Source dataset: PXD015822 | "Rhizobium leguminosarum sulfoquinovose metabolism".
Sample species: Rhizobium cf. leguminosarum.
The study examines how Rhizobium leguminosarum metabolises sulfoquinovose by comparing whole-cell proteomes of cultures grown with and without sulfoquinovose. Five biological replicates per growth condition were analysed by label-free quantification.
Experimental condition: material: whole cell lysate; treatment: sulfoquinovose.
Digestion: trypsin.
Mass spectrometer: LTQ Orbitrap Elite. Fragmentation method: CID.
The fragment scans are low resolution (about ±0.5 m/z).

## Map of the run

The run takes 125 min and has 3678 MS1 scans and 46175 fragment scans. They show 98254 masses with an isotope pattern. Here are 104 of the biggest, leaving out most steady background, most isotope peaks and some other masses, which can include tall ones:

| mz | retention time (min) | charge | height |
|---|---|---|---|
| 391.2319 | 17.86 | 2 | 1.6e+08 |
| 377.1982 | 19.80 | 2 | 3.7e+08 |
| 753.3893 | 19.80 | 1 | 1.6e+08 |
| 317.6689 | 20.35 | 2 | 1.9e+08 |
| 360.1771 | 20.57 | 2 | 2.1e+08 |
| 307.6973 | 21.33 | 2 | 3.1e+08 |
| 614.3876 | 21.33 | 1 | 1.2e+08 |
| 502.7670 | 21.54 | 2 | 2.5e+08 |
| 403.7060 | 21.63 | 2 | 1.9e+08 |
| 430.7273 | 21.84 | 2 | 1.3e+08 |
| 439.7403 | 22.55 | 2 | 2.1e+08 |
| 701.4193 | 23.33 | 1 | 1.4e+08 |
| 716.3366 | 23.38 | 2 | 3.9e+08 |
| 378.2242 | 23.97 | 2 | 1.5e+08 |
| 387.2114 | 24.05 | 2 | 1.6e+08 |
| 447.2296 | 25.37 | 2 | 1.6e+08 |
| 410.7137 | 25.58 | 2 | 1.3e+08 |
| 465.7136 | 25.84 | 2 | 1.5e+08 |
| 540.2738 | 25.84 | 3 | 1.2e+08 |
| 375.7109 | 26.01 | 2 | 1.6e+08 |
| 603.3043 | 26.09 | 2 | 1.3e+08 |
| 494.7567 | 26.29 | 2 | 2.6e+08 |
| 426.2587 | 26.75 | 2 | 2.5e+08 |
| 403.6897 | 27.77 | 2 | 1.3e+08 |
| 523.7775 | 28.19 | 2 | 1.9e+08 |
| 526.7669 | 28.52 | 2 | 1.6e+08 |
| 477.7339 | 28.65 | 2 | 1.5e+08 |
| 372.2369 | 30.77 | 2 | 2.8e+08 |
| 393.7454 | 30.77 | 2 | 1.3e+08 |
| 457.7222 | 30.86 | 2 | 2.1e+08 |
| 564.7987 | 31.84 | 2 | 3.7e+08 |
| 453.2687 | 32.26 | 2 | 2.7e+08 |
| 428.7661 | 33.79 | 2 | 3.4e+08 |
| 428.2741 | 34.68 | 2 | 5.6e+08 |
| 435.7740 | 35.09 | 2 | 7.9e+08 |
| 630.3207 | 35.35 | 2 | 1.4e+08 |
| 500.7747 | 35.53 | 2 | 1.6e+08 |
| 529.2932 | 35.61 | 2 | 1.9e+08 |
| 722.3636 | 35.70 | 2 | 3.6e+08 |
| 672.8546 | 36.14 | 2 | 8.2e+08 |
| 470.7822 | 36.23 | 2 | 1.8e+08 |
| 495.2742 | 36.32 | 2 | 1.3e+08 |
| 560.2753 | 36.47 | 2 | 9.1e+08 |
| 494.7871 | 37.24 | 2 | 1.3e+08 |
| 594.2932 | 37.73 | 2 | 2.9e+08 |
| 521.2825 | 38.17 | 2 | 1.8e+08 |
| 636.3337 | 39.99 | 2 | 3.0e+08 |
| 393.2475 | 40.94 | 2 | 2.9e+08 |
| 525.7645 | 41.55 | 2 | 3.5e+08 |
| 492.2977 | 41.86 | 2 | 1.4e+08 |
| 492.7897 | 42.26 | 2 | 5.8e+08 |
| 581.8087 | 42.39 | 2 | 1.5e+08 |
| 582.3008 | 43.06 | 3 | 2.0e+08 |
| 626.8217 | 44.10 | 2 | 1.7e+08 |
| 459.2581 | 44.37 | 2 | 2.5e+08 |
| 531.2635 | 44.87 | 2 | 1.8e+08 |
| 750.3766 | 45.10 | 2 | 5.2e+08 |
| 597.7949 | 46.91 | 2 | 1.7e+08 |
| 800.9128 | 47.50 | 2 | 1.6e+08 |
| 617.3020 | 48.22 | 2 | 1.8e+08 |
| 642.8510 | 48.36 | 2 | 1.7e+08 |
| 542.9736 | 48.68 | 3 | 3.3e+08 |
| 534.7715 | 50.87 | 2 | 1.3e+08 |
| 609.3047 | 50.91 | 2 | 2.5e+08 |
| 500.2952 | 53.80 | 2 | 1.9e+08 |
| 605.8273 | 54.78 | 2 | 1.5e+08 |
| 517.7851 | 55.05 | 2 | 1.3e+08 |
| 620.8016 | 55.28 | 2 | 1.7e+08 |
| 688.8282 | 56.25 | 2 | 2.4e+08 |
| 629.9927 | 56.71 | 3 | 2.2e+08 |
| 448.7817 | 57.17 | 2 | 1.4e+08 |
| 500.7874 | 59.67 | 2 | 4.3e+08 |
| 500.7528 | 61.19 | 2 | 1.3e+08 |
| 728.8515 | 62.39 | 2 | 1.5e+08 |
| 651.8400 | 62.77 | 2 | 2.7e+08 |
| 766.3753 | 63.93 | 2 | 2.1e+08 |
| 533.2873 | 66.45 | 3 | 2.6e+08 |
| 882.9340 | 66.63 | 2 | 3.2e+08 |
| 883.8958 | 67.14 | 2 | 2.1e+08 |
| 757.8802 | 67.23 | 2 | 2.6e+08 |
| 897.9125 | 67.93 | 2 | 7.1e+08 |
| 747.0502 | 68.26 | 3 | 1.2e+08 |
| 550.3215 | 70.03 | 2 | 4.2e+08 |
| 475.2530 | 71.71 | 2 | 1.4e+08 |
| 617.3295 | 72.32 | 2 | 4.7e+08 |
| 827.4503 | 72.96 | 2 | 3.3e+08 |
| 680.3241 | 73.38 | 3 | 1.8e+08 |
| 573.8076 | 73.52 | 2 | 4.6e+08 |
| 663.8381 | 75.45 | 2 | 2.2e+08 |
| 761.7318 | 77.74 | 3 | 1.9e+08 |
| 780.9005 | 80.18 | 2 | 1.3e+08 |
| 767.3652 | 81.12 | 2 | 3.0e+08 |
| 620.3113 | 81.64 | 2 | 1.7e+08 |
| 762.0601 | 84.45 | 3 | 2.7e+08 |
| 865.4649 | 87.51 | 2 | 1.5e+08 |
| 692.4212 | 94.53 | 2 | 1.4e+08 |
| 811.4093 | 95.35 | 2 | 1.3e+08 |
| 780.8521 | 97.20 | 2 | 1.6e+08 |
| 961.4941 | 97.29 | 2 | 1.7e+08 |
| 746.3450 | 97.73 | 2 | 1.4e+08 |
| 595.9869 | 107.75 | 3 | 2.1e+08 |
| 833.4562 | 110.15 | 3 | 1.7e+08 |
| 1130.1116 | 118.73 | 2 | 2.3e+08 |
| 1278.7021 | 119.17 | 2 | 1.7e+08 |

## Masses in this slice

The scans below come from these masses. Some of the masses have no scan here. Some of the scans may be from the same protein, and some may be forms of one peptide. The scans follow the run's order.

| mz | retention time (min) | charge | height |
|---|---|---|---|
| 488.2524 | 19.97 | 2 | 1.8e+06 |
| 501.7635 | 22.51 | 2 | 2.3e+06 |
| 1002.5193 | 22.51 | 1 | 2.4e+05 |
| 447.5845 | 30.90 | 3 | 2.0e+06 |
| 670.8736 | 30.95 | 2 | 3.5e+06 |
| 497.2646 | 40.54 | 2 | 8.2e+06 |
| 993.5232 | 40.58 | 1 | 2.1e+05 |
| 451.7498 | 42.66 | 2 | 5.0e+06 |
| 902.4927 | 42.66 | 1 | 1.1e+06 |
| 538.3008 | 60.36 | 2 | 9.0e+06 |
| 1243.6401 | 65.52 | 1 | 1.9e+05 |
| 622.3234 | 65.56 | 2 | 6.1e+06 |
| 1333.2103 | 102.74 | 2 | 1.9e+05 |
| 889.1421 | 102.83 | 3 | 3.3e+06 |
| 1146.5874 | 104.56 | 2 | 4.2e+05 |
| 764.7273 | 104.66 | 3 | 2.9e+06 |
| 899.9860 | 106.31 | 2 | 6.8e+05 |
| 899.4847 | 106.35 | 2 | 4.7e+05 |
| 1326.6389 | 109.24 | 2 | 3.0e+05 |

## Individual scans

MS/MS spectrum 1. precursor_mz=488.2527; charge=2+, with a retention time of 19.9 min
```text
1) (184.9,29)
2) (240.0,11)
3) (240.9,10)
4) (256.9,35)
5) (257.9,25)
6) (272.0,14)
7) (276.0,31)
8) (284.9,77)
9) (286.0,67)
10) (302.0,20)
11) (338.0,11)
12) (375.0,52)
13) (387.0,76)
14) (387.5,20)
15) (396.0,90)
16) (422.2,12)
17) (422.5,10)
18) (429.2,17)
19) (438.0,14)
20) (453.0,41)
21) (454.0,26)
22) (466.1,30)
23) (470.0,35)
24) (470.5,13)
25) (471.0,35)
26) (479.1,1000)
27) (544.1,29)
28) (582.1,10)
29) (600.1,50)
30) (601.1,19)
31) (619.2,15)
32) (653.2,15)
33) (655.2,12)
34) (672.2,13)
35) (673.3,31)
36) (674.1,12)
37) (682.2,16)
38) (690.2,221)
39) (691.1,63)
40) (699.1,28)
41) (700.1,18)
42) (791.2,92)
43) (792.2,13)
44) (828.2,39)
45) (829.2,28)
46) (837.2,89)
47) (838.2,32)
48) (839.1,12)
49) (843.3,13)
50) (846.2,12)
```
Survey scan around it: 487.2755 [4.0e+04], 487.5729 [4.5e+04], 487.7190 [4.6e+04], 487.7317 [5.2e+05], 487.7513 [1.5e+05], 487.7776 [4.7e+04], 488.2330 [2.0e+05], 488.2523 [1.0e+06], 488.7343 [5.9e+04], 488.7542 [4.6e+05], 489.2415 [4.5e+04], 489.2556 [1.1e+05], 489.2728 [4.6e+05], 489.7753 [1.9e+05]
Assignment: LATPTTDEK, 35%
From: Tryptophan synthase alpha chain (trpA, A0A154IR96, Rhizobium leguminosarum), if the peptide is right
Annotated peaks: 479.1: prec-18^2+ | 690.2: y_6 | 791.2: y_7 | 396.0: y_7^2+ | 286.0: b_3 | 691.1: y_6 13C | 276.0: y_2 | 466.1: b_5-18 | 184.9: b_2 | 829.2: b_8 | 792.2: y_7 13C

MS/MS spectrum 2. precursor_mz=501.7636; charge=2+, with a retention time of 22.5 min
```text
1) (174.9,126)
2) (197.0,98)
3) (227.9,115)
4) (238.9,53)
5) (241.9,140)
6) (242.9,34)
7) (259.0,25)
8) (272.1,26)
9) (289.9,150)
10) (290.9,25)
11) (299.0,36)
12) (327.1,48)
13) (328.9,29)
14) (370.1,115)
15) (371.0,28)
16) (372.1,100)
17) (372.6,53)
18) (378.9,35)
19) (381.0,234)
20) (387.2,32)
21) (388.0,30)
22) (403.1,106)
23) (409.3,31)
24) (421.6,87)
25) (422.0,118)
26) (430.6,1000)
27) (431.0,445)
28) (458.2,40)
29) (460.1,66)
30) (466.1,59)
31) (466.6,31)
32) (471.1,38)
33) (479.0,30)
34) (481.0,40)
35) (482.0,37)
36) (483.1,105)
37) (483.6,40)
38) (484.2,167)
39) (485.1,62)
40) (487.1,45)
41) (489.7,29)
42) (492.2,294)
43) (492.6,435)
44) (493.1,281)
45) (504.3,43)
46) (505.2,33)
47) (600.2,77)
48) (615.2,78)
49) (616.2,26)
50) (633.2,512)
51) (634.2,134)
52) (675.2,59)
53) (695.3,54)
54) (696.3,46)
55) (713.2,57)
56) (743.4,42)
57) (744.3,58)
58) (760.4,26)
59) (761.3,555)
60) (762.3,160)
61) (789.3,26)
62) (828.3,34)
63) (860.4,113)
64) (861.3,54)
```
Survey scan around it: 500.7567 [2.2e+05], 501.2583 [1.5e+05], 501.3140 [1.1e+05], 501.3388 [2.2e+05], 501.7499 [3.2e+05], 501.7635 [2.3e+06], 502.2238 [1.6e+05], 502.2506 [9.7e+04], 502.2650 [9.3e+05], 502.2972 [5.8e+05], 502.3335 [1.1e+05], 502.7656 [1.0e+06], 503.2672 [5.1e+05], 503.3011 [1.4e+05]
Assignment: AAVQETIDR, 99%
From: Fe-S cluster assembly protein SufB (A4U53_18930, A0A179BUX3, Rhizobium leguminosarum)
Annotated peaks: 430.6: y_7^2+ | 761.3: y_6 | 633.2: y_5 | 492.6: prec-18^2+ | 381.0: y_6^2+ | 762.3: y_6 13C | 289.9: y_2 | 241.9: b_3 | 634.2: y_5 13C | 174.9: y_1 | 370.1: b_4 | 860.4: y_7 | 403.1: y_3 | 372.1: y_6-18^2+ | 421.6: y_7-18^2+ | 615.2: y_5-18 | 600.2: b_6 | 466.1: y_8^2+ | 744.3: y_6-17 | 713.2: b_7 | 695.3: b_7-18 | 861.3: y_7 13C | 487.1: y_4-17 | 471.1: a_5 | 828.3: b_8 | 371.0: b_4 13C | 272.1: y_2-18

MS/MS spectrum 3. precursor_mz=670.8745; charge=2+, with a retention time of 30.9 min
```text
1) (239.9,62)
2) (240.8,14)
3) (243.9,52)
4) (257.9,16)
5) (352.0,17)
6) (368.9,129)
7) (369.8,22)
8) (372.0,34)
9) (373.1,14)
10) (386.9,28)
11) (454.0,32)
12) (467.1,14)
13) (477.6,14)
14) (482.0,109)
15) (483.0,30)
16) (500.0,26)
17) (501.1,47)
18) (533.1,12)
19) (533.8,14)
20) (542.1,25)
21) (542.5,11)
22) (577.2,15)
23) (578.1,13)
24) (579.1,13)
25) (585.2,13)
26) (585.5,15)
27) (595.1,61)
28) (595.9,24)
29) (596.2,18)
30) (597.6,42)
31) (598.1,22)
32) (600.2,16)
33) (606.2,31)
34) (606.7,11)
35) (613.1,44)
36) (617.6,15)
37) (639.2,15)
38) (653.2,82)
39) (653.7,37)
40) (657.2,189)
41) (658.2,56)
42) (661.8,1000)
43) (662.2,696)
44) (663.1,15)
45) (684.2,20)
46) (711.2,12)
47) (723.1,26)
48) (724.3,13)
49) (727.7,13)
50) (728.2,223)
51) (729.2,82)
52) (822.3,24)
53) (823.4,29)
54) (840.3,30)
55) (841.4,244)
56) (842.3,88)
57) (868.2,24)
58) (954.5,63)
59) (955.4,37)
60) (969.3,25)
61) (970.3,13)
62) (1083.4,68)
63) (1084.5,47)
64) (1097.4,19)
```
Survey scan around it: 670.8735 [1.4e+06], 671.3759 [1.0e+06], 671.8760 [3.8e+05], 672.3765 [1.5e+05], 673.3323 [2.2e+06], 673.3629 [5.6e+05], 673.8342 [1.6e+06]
Assignment: EQEILAGVEKPK, 99%
From: Fe-S cluster assembly protein SufB (A4U53_18930, A0A179BUX3, Rhizobium leguminosarum)
Annotated peaks: 661.8: prec-18^2+ | 841.4: y_8 | 728.2: y_7 | 657.2: y_6 | 368.9: b_3-18 | 482.0: b_4-18 | 842.3: y_8 13C | 729.2: y_7 13C | 1083.4: y_10 | 954.5: y_9 | 239.9: b_2-18 | 595.1: b_5-18 | 658.2: y_6 13C | 243.9: y_2 | 1084.5: y_10 13C | 501.1: y_4 | 613.1: b_5 | 955.4: y_9 13C | 372.0: y_3 | 606.2: y_11^2+ | 840.3: b_8 | 823.4: y_8-18 | 386.9: b_3 | 723.1: b_7-18 | 500.0: b_4 | 969.3: b_9 | 542.1: y_10^2+ | 595.9: b_5-18 13C | 822.3: b_8-18 | 369.8: b_3-18 13C | 684.2: b_6 | 1097.4: b_10 | 600.2: y_5 | 724.3: b_7-18 13C | 970.3: b_9 13C

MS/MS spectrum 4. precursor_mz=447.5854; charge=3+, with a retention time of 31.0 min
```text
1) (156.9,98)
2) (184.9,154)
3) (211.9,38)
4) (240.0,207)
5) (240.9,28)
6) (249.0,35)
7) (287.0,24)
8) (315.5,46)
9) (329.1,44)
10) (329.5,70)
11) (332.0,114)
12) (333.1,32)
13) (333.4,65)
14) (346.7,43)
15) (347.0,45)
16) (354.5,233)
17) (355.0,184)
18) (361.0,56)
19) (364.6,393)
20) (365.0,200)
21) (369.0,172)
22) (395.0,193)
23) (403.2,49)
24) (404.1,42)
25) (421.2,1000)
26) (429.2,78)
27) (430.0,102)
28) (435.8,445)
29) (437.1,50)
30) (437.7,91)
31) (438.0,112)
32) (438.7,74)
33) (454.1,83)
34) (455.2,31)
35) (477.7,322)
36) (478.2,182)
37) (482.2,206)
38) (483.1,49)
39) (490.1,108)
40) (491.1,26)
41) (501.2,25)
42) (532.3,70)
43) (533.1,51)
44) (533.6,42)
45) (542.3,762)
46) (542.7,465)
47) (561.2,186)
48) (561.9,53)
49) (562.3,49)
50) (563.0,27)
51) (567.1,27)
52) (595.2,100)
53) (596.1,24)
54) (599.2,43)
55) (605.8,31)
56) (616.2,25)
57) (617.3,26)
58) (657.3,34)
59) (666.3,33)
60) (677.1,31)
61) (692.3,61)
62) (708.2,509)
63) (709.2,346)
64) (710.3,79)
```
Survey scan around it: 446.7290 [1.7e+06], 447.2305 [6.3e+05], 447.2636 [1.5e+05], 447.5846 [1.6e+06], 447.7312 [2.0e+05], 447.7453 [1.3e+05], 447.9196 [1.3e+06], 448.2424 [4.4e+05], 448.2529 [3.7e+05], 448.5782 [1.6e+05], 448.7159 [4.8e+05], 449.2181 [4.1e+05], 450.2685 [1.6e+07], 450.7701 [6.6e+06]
The same neutral mass as scan 3, in a different charge state and at about the same time. The peaks in common include scan 3's y_4, y_6 and y_10^2+.
Assignment: EQEILAGVEKPK, 99%
From: Fe-S cluster assembly protein SufB (A4U53_18930, A0A179BUX3, Rhizobium leguminosarum)
Annotated peaks: 421.2: y_8^2+ or b_8^2+ | 542.3: y_10^2+ | 364.6: y_7^2+ | 477.7: y_9^2+ | 240.0: b_2-18 | 482.2: b_4-18 | 369.0: b_3-18 | 595.2: b_5-18 | 483.1: b_4-18 13C | 657.3: y_6 | 501.2: y_4 | 596.1: b_5-18 13C

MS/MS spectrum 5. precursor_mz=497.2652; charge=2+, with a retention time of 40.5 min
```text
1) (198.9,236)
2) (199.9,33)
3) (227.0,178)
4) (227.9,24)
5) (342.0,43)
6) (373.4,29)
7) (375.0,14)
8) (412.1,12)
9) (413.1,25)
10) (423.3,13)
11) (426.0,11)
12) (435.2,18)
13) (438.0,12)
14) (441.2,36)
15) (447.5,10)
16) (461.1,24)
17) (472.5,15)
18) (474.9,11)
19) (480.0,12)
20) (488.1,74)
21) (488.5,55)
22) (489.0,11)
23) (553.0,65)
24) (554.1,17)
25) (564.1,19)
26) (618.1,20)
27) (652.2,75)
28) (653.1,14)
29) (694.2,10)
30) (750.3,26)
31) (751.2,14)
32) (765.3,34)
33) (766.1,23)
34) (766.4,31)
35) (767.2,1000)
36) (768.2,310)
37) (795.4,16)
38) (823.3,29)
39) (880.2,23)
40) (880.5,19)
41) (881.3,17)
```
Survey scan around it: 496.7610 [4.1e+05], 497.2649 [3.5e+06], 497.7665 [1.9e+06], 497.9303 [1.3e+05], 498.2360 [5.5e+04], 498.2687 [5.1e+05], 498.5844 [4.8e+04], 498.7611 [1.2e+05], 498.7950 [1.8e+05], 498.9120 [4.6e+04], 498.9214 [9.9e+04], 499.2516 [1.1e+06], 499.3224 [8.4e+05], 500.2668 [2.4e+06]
Assignment: LIDVDQYK, 99%
From: Fe-S cluster assembly protein SufB (A4U53_18930, A0A179BUX3, Rhizobium leguminosarum)
Annotated peaks: 767.2: y_6 | 768.2: y_6 13C | 198.9: a_2 | 227.0: b_2 | 652.2: y_5 | 488.1: prec-18^2+ | 553.0: y_4 | 342.0: b_3 | 441.2: b_4 | 750.3: y_6-17 | 413.1: a_4 | 880.2: y_7 | 554.1: y_4 13C | 653.1: y_5 13C | 751.2: y_6-17 13C

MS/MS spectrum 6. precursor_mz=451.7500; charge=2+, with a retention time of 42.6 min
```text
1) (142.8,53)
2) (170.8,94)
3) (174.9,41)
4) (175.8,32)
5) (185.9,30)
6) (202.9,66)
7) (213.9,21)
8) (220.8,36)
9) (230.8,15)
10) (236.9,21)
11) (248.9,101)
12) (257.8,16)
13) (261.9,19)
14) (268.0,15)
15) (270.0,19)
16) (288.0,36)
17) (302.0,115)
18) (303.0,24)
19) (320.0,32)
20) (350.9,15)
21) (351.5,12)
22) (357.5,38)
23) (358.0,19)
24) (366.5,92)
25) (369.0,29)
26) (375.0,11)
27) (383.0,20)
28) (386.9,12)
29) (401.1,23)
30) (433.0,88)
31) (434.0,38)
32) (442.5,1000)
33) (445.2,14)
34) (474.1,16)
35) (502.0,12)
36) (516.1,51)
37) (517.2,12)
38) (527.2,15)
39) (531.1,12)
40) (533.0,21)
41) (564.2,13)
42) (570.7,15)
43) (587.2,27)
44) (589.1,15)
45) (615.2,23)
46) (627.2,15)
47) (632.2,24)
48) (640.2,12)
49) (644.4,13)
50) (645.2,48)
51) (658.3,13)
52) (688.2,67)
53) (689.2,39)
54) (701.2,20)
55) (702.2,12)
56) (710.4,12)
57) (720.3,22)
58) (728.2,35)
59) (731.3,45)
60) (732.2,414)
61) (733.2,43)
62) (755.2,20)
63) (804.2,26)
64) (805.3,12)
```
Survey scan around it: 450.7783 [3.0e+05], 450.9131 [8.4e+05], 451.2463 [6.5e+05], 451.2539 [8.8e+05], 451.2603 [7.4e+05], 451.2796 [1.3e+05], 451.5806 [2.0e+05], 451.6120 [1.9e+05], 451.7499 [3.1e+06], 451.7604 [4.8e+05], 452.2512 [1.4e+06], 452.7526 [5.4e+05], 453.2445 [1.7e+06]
Assignment: GLSEDIIR, 98%
From: Fe-S cluster assembly protein SufB (A4U53_18930, A0A179BUX3, Rhizobium leguminosarum)
Annotated peaks: 442.5: prec-18^2+ | 732.2: y_6 | 170.8: b_2 | 366.5: y_6^2+ | 516.1: y_4 | 645.2: y_5 | 733.2: y_6 13C | 174.9: y_1 | 288.0: y_2 | 728.2: b_7 | 369.0: b_4-18 | 587.2: a_6 | 615.2: b_6 | 401.1: y_3 | 517.2: y_4 13C

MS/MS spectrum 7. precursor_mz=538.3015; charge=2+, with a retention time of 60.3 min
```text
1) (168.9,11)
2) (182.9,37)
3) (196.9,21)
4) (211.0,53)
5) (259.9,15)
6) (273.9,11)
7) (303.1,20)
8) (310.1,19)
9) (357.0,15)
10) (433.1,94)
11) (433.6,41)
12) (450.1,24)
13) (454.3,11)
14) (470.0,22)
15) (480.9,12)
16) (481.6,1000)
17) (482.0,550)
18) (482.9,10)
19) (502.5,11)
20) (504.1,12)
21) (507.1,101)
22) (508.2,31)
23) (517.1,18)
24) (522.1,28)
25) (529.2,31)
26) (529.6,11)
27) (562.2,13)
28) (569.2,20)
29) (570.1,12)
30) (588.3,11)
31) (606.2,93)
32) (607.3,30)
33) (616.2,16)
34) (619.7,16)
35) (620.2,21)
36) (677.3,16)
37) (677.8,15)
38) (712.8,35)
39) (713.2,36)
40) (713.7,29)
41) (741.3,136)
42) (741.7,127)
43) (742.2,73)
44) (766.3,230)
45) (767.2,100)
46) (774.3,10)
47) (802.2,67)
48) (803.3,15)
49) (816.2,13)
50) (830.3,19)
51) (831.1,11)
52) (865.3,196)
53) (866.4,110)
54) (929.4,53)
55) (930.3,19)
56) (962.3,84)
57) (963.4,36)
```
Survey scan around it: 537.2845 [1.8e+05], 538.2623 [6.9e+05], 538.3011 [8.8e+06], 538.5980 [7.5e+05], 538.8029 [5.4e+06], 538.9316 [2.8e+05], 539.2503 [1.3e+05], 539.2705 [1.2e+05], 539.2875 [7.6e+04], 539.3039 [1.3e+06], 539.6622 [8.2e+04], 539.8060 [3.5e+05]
Assignment: LPVC(cam)VGFGVK, 99%
From: Tryptophan synthase alpha chain (trpA, A0A154IR96, Rhizobium leguminosarum)
Annotated peaks: 481.6: y_9^2+ | 766.3: y_7 | 865.3: y_8 | 866.4: y_8 13C | 507.1: y_5 | 767.2: y_7 13C | 433.1: y_4-17 or y_8^2+ | 606.2: y_6 | 962.3: y_9 | 802.2: a_8 | 211.0: b_2 | 929.4: b_9 | 182.9: a_2 | 963.4: y_9 13C | 529.2: prec-18^2+ | 508.2: y_5 13C | 607.3: y_6 13C | 450.1: y_4 | 470.0: b_4 | 569.2: b_5 | 930.3: b_9 13C

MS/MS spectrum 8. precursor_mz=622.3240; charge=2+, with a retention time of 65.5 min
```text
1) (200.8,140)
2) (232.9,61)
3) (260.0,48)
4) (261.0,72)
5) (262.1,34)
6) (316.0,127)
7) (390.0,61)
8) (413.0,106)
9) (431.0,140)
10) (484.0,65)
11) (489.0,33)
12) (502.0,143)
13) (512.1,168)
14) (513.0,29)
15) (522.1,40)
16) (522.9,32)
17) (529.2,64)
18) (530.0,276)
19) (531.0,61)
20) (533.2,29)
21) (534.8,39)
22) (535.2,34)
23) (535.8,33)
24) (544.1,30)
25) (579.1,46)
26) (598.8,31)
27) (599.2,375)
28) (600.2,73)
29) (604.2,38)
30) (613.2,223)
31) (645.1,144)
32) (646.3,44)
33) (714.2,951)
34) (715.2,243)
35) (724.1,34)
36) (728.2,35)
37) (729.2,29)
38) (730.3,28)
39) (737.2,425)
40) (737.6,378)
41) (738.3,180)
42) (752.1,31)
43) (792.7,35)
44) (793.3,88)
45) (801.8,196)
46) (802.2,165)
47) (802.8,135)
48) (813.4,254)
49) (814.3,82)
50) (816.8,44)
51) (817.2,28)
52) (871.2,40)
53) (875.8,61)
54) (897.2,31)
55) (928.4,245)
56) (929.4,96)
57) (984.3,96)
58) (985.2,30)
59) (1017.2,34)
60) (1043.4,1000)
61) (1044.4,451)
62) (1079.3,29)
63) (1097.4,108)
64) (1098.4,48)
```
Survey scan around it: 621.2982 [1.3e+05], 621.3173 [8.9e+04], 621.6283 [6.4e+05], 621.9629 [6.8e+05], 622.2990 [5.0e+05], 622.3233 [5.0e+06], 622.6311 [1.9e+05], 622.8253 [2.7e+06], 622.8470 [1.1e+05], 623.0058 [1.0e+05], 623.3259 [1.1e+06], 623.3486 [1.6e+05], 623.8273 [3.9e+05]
Assignment: SLDDVDPELLK, 99%
From: Fe-S cluster assembly protein SufB (A4U53_18930, A0A179BUX3, Rhizobium leguminosarum)
Annotated peaks: 1043.4: y_9 | 714.2: y_6 | 1044.4: y_9 13C | 599.2: y_5 | 530.0: b_5 | 813.4: y_7 | 928.4: y_8 | 715.2: y_6 13C | 613.2: prec-18^2+ | 512.1: b_5-18 | 645.1: b_6 | 502.0: y_4 or a_5 | 200.8: b_2 | 431.0: b_4 | 316.0: b_3 | 1097.4: b_10 | 413.0: b_4-18 | 984.3: b_9 | 929.4: y_8 13C | 814.3: y_7 13C | 600.2: y_5 13C | 531.0: b_5 13C | 260.0: y_2 | 1098.4: b_10 13C | 522.1: y_9^2+ | 871.2: b_8 | 724.1: b_7-18 | 985.2: b_9 13C | 1079.3: b_10-18 | 513.0: b_5-18 13C

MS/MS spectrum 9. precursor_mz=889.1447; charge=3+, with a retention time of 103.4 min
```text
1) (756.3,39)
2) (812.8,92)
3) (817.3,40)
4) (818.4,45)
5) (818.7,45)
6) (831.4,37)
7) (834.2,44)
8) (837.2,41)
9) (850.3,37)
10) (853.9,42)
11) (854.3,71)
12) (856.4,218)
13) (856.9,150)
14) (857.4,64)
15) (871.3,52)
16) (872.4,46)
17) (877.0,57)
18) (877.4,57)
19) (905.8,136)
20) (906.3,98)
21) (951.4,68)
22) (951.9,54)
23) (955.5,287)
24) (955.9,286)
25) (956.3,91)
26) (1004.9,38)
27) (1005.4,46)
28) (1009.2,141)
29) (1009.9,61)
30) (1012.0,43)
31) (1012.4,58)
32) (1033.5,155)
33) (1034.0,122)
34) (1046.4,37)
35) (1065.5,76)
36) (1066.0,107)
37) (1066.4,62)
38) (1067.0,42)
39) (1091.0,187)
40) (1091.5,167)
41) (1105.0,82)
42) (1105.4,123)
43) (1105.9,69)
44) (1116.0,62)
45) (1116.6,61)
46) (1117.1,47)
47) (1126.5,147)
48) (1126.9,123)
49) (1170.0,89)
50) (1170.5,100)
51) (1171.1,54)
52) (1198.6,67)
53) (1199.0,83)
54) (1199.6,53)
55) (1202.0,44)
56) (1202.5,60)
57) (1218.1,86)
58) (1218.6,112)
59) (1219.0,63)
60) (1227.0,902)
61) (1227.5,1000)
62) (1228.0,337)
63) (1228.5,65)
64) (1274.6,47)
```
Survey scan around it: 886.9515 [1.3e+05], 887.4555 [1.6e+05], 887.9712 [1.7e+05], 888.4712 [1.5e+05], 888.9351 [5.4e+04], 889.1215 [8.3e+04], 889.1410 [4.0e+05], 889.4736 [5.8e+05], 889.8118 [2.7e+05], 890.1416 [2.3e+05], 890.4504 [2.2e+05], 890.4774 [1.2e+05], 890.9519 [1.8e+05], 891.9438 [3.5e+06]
Assignment: VIGGSADGVVVGTAIVNQVATSLTHDGK, 90%
From: Tryptophan synthase alpha chain (trpA, A0A154IR96, Rhizobium leguminosarum)
Annotated peaks: 1227.5: y_26^2+ | 955.9: y_19^2+ | 856.4: y_17^2+ or y_27^3+ | 1091.0: y_22^2+ | 1033.5: y_21^2+ | 1126.5: y_23^2+ | 1170.5: y_24^2+ | 906.3: y_18^2+ | 1199.0: y_25^2+ | 756.3: b_9

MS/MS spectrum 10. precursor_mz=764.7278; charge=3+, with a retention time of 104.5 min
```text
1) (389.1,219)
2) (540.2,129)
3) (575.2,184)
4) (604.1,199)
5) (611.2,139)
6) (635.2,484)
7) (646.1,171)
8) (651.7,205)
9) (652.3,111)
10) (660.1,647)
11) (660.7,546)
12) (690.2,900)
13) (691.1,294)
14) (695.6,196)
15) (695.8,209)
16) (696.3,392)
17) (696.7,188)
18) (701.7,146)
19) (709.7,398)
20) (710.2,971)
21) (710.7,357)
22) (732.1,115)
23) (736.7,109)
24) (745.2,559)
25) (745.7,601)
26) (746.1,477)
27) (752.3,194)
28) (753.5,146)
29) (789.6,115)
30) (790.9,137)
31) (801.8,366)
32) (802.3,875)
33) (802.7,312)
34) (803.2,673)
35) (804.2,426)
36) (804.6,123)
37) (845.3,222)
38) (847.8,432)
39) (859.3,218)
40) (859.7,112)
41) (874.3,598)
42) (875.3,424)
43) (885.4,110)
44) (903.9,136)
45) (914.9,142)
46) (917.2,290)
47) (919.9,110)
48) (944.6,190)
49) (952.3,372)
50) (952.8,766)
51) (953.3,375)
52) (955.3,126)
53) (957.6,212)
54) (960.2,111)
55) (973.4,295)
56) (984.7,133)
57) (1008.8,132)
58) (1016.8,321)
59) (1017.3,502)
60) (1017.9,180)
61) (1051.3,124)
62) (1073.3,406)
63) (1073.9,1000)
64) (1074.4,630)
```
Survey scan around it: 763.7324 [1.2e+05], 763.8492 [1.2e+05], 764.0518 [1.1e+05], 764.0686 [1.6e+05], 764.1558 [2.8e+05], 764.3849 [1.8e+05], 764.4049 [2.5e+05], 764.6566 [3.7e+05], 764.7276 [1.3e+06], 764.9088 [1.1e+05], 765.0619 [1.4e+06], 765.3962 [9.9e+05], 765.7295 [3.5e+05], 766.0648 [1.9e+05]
Assignment: DENQLHAAVVELVALDDAEIK, 99%
From: Fe-S cluster assembly protein SufB (A4U53_18930, A0A179BUX3, Rhizobium leguminosarum)
Annotated peaks: 1073.9: b_20^2+ | 710.2: b_13^2+ | 690.2: y_6 | 802.3: b_15^2+ | 952.8: b_18^2+ | 660.1: b_12^2+ | 745.7: b_14^2+ | 874.3: y_8 | 1017.3: b_19^2+ | 875.3: y_8 13C | 973.4: y_9 | 691.1: y_6 13C | 917.2: b_17^2+ | 389.1: y_3 | 859.3: b_16^2+ | 604.1: b_11^2+ | 575.2: y_5 | 903.9: y_17^2+ | 955.3: y_9-18

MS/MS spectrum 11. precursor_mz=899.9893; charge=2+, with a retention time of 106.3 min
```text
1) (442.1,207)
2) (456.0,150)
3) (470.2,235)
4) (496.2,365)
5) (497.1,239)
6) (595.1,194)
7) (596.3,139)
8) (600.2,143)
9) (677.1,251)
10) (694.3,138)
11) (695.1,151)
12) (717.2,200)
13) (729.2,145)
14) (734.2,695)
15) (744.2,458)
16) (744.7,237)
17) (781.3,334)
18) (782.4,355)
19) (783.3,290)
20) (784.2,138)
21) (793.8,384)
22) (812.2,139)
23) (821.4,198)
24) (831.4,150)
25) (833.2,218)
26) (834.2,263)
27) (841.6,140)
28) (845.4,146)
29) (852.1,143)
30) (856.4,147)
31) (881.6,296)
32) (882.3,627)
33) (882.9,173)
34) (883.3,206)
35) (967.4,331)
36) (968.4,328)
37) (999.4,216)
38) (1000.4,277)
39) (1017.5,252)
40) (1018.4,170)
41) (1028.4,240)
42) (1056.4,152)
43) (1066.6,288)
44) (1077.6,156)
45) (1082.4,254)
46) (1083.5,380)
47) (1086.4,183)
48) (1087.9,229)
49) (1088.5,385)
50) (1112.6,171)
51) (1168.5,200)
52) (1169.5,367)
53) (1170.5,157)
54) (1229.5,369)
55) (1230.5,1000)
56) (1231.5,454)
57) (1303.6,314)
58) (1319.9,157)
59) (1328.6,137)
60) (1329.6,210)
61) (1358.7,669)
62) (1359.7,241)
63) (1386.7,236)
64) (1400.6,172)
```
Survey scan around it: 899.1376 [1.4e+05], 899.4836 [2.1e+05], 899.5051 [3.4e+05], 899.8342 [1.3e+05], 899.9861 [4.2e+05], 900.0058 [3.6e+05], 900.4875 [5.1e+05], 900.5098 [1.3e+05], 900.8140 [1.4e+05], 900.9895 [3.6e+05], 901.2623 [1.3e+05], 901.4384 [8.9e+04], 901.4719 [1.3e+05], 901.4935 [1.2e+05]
Assignment: IAVDAVFDSVSVVTTFK as its M+1 isotope, 99%
From: Fe-S cluster assembly protein SufB (A4U53_18930, A0A179BUX3, Rhizobium leguminosarum)
Annotated peaks: 1229.5: y_11 | 496.2: y_4 | 781.3: y_7 | 967.4: y_9 | 1082.4: y_10 | 1017.5: b_10 | 470.2: b_5 | 999.4: b_10-18 | 442.1: a_5 | 595.1: y_5 | 1086.4: b_11-18 | 1018.4: b_10 13C | 831.4: b_8 | 694.3: y_6 | 1328.6: y_12

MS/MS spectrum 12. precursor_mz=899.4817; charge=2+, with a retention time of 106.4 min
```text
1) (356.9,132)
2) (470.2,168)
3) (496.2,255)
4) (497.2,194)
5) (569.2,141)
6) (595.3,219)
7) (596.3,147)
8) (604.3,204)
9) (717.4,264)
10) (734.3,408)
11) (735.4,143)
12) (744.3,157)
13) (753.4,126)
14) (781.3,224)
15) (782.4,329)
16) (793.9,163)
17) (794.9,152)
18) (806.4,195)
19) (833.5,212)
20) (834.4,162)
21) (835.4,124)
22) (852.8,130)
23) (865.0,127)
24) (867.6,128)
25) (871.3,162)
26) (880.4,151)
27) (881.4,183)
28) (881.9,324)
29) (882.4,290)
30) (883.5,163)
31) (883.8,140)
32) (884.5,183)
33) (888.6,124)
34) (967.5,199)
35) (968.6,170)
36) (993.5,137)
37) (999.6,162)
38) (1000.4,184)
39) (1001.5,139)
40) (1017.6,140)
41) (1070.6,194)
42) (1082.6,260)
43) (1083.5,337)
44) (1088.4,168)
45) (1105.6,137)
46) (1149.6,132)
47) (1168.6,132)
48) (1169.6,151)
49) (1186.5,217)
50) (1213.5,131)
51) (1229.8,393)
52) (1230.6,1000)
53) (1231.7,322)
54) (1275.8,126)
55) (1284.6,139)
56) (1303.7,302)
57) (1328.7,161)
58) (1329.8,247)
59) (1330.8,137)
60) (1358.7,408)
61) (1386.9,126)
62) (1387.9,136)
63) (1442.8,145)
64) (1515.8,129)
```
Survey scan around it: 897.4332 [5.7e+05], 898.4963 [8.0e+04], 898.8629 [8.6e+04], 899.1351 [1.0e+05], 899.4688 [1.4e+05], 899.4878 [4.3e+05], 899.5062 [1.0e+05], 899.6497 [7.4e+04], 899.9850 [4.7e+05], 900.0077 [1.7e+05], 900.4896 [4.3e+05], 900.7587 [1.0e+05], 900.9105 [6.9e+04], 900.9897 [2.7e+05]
Assignment: IAVDAVFDSVSVVTTFK, 99%
From: Fe-S cluster assembly protein SufB (A4U53_18930, A0A179BUX3, Rhizobium leguminosarum)
Annotated peaks: 1229.8: y_11 | 1082.6: y_10 | 496.2: y_4 | 781.3: y_7 | 595.3: y_5 | 967.5: y_9 | 470.2: b_5 | 999.6: b_10-18 | 1328.7: y_12 | 880.4: y_8 | 569.2: b_6 | 1017.6: b_10 | 1284.6: b_13-18

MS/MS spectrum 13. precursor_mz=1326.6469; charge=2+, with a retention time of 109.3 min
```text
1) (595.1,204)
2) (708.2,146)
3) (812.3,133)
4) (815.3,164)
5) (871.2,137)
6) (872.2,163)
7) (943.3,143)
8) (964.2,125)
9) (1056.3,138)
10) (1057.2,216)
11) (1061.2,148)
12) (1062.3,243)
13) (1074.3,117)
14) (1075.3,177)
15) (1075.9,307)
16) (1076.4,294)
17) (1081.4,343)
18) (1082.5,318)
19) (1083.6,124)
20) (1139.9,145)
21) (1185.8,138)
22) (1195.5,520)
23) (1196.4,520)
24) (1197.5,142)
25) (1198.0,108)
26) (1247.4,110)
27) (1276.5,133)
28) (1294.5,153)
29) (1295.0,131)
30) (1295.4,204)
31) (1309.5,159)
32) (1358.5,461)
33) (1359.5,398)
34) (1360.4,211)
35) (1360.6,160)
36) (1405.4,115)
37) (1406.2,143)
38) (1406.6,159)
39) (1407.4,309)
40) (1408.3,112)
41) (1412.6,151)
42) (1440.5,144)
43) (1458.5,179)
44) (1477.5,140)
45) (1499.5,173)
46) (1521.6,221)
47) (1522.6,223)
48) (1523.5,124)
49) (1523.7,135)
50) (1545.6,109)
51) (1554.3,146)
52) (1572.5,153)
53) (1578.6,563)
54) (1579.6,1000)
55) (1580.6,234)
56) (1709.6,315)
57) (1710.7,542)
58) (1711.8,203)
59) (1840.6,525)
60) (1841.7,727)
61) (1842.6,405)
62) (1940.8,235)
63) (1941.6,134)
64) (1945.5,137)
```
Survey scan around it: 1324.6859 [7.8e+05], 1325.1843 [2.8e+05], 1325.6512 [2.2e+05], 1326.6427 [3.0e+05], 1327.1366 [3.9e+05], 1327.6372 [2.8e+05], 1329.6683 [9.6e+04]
Assignment: TNDATPIVMMGYYNPIYIYGVEK, 90%
From: Tryptophan synthase alpha chain (trpA, A0A154IR96, Rhizobium leguminosarum)
Annotated peaks: 1841.7: y_15 13C | 1578.6: y_13 | 1840.6: y_15 | 1195.5: y_10 | 1358.5: y_11 | 1359.5: y_11 13C | 1081.4: y_9 | 1709.6: y_14 | 1075.9: y_18^2+ | 1522.6: y_12 13C | 1521.6: y_12 | 595.1: y_5 | 1294.5: b_12 | 708.2: y_6 | 1440.5: b_13-17 | 943.3: b_9 | 1056.3: b_10-18 | 871.2: y_7 | 1276.5: b_12-18 | 812.3: b_8 | 1074.3: b_10

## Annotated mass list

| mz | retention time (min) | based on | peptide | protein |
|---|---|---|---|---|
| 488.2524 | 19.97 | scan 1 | LATPTTDEK (only a guess) | trpA, if the peptide is right |
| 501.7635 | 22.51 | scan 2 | AAVQETIDR | Fe-S cluster assembly protein SufB (A0A179BUX3) |
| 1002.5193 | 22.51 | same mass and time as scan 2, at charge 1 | AAVQETIDR | Fe-S cluster assembly protein SufB (A0A179BUX3) |
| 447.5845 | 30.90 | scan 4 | EQEILAGVEKPK | Fe-S cluster assembly protein SufB (A0A179BUX3) |
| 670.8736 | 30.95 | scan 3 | EQEILAGVEKPK | Fe-S cluster assembly protein SufB (A0A179BUX3) |
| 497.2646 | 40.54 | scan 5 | LIDVDQYK | Fe-S cluster assembly protein SufB (A0A179BUX3) |
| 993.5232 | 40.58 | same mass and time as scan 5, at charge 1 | LIDVDQYK | Fe-S cluster assembly protein SufB (A0A179BUX3) |
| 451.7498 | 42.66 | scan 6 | GLSEDIIR | Fe-S cluster assembly protein SufB (A0A179BUX3) |
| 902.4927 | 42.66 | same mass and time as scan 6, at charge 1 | GLSEDIIR | Fe-S cluster assembly protein SufB (A0A179BUX3) |
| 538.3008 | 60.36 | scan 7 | LPVC(cam)VGFGVK | trpA |
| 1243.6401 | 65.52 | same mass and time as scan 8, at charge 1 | SLDDVDPELLK | Fe-S cluster assembly protein SufB (A0A179BUX3) |
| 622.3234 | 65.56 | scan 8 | SLDDVDPELLK | Fe-S cluster assembly protein SufB (A0A179BUX3) |
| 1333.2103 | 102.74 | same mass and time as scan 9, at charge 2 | VIGGSADGVVVGTAIVNQVATSLTHDGK | trpA |
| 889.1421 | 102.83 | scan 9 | VIGGSADGVVVGTAIVNQVATSLTHDGK | trpA |
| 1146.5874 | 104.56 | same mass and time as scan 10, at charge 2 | DENQLHAAVVELVALDDAEIK | Fe-S cluster assembly protein SufB (A0A179BUX3) |
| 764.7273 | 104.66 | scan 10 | DENQLHAAVVELVALDDAEIK | Fe-S cluster assembly protein SufB (A0A179BUX3) |
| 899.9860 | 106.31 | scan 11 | IAVDAVFDSVSVVTTFK as its M+1 isotope | Fe-S cluster assembly protein SufB (A0A179BUX3) |
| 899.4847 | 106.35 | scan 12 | IAVDAVFDSVSVVTTFK | Fe-S cluster assembly protein SufB (A0A179BUX3) |
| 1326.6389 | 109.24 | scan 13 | TNDATPIVMMGYYNPIYIYGVEK | trpA |

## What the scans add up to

- Scans 2, 3, 4, 5, 6, 8, 10, 11 and 12: 7 peptides of Fe-S cluster assembly protein SufB (A4U53_18930, A0A179BUX3, Rhizobium leguminosarum). These scans cover residues 2-10, 13-20, 35-42, 100-110, 121-149 and 253-273 of its 489 residues.
- Scans 7, 9 and 13: 3 peptides of Tryptophan synthase alpha chain (trpA, A0A154IR96, Rhizobium leguminosarum). These scans cover residues 92-114, 207-216 and 223-250 of its 279 residues. Scan 1 may belong here too.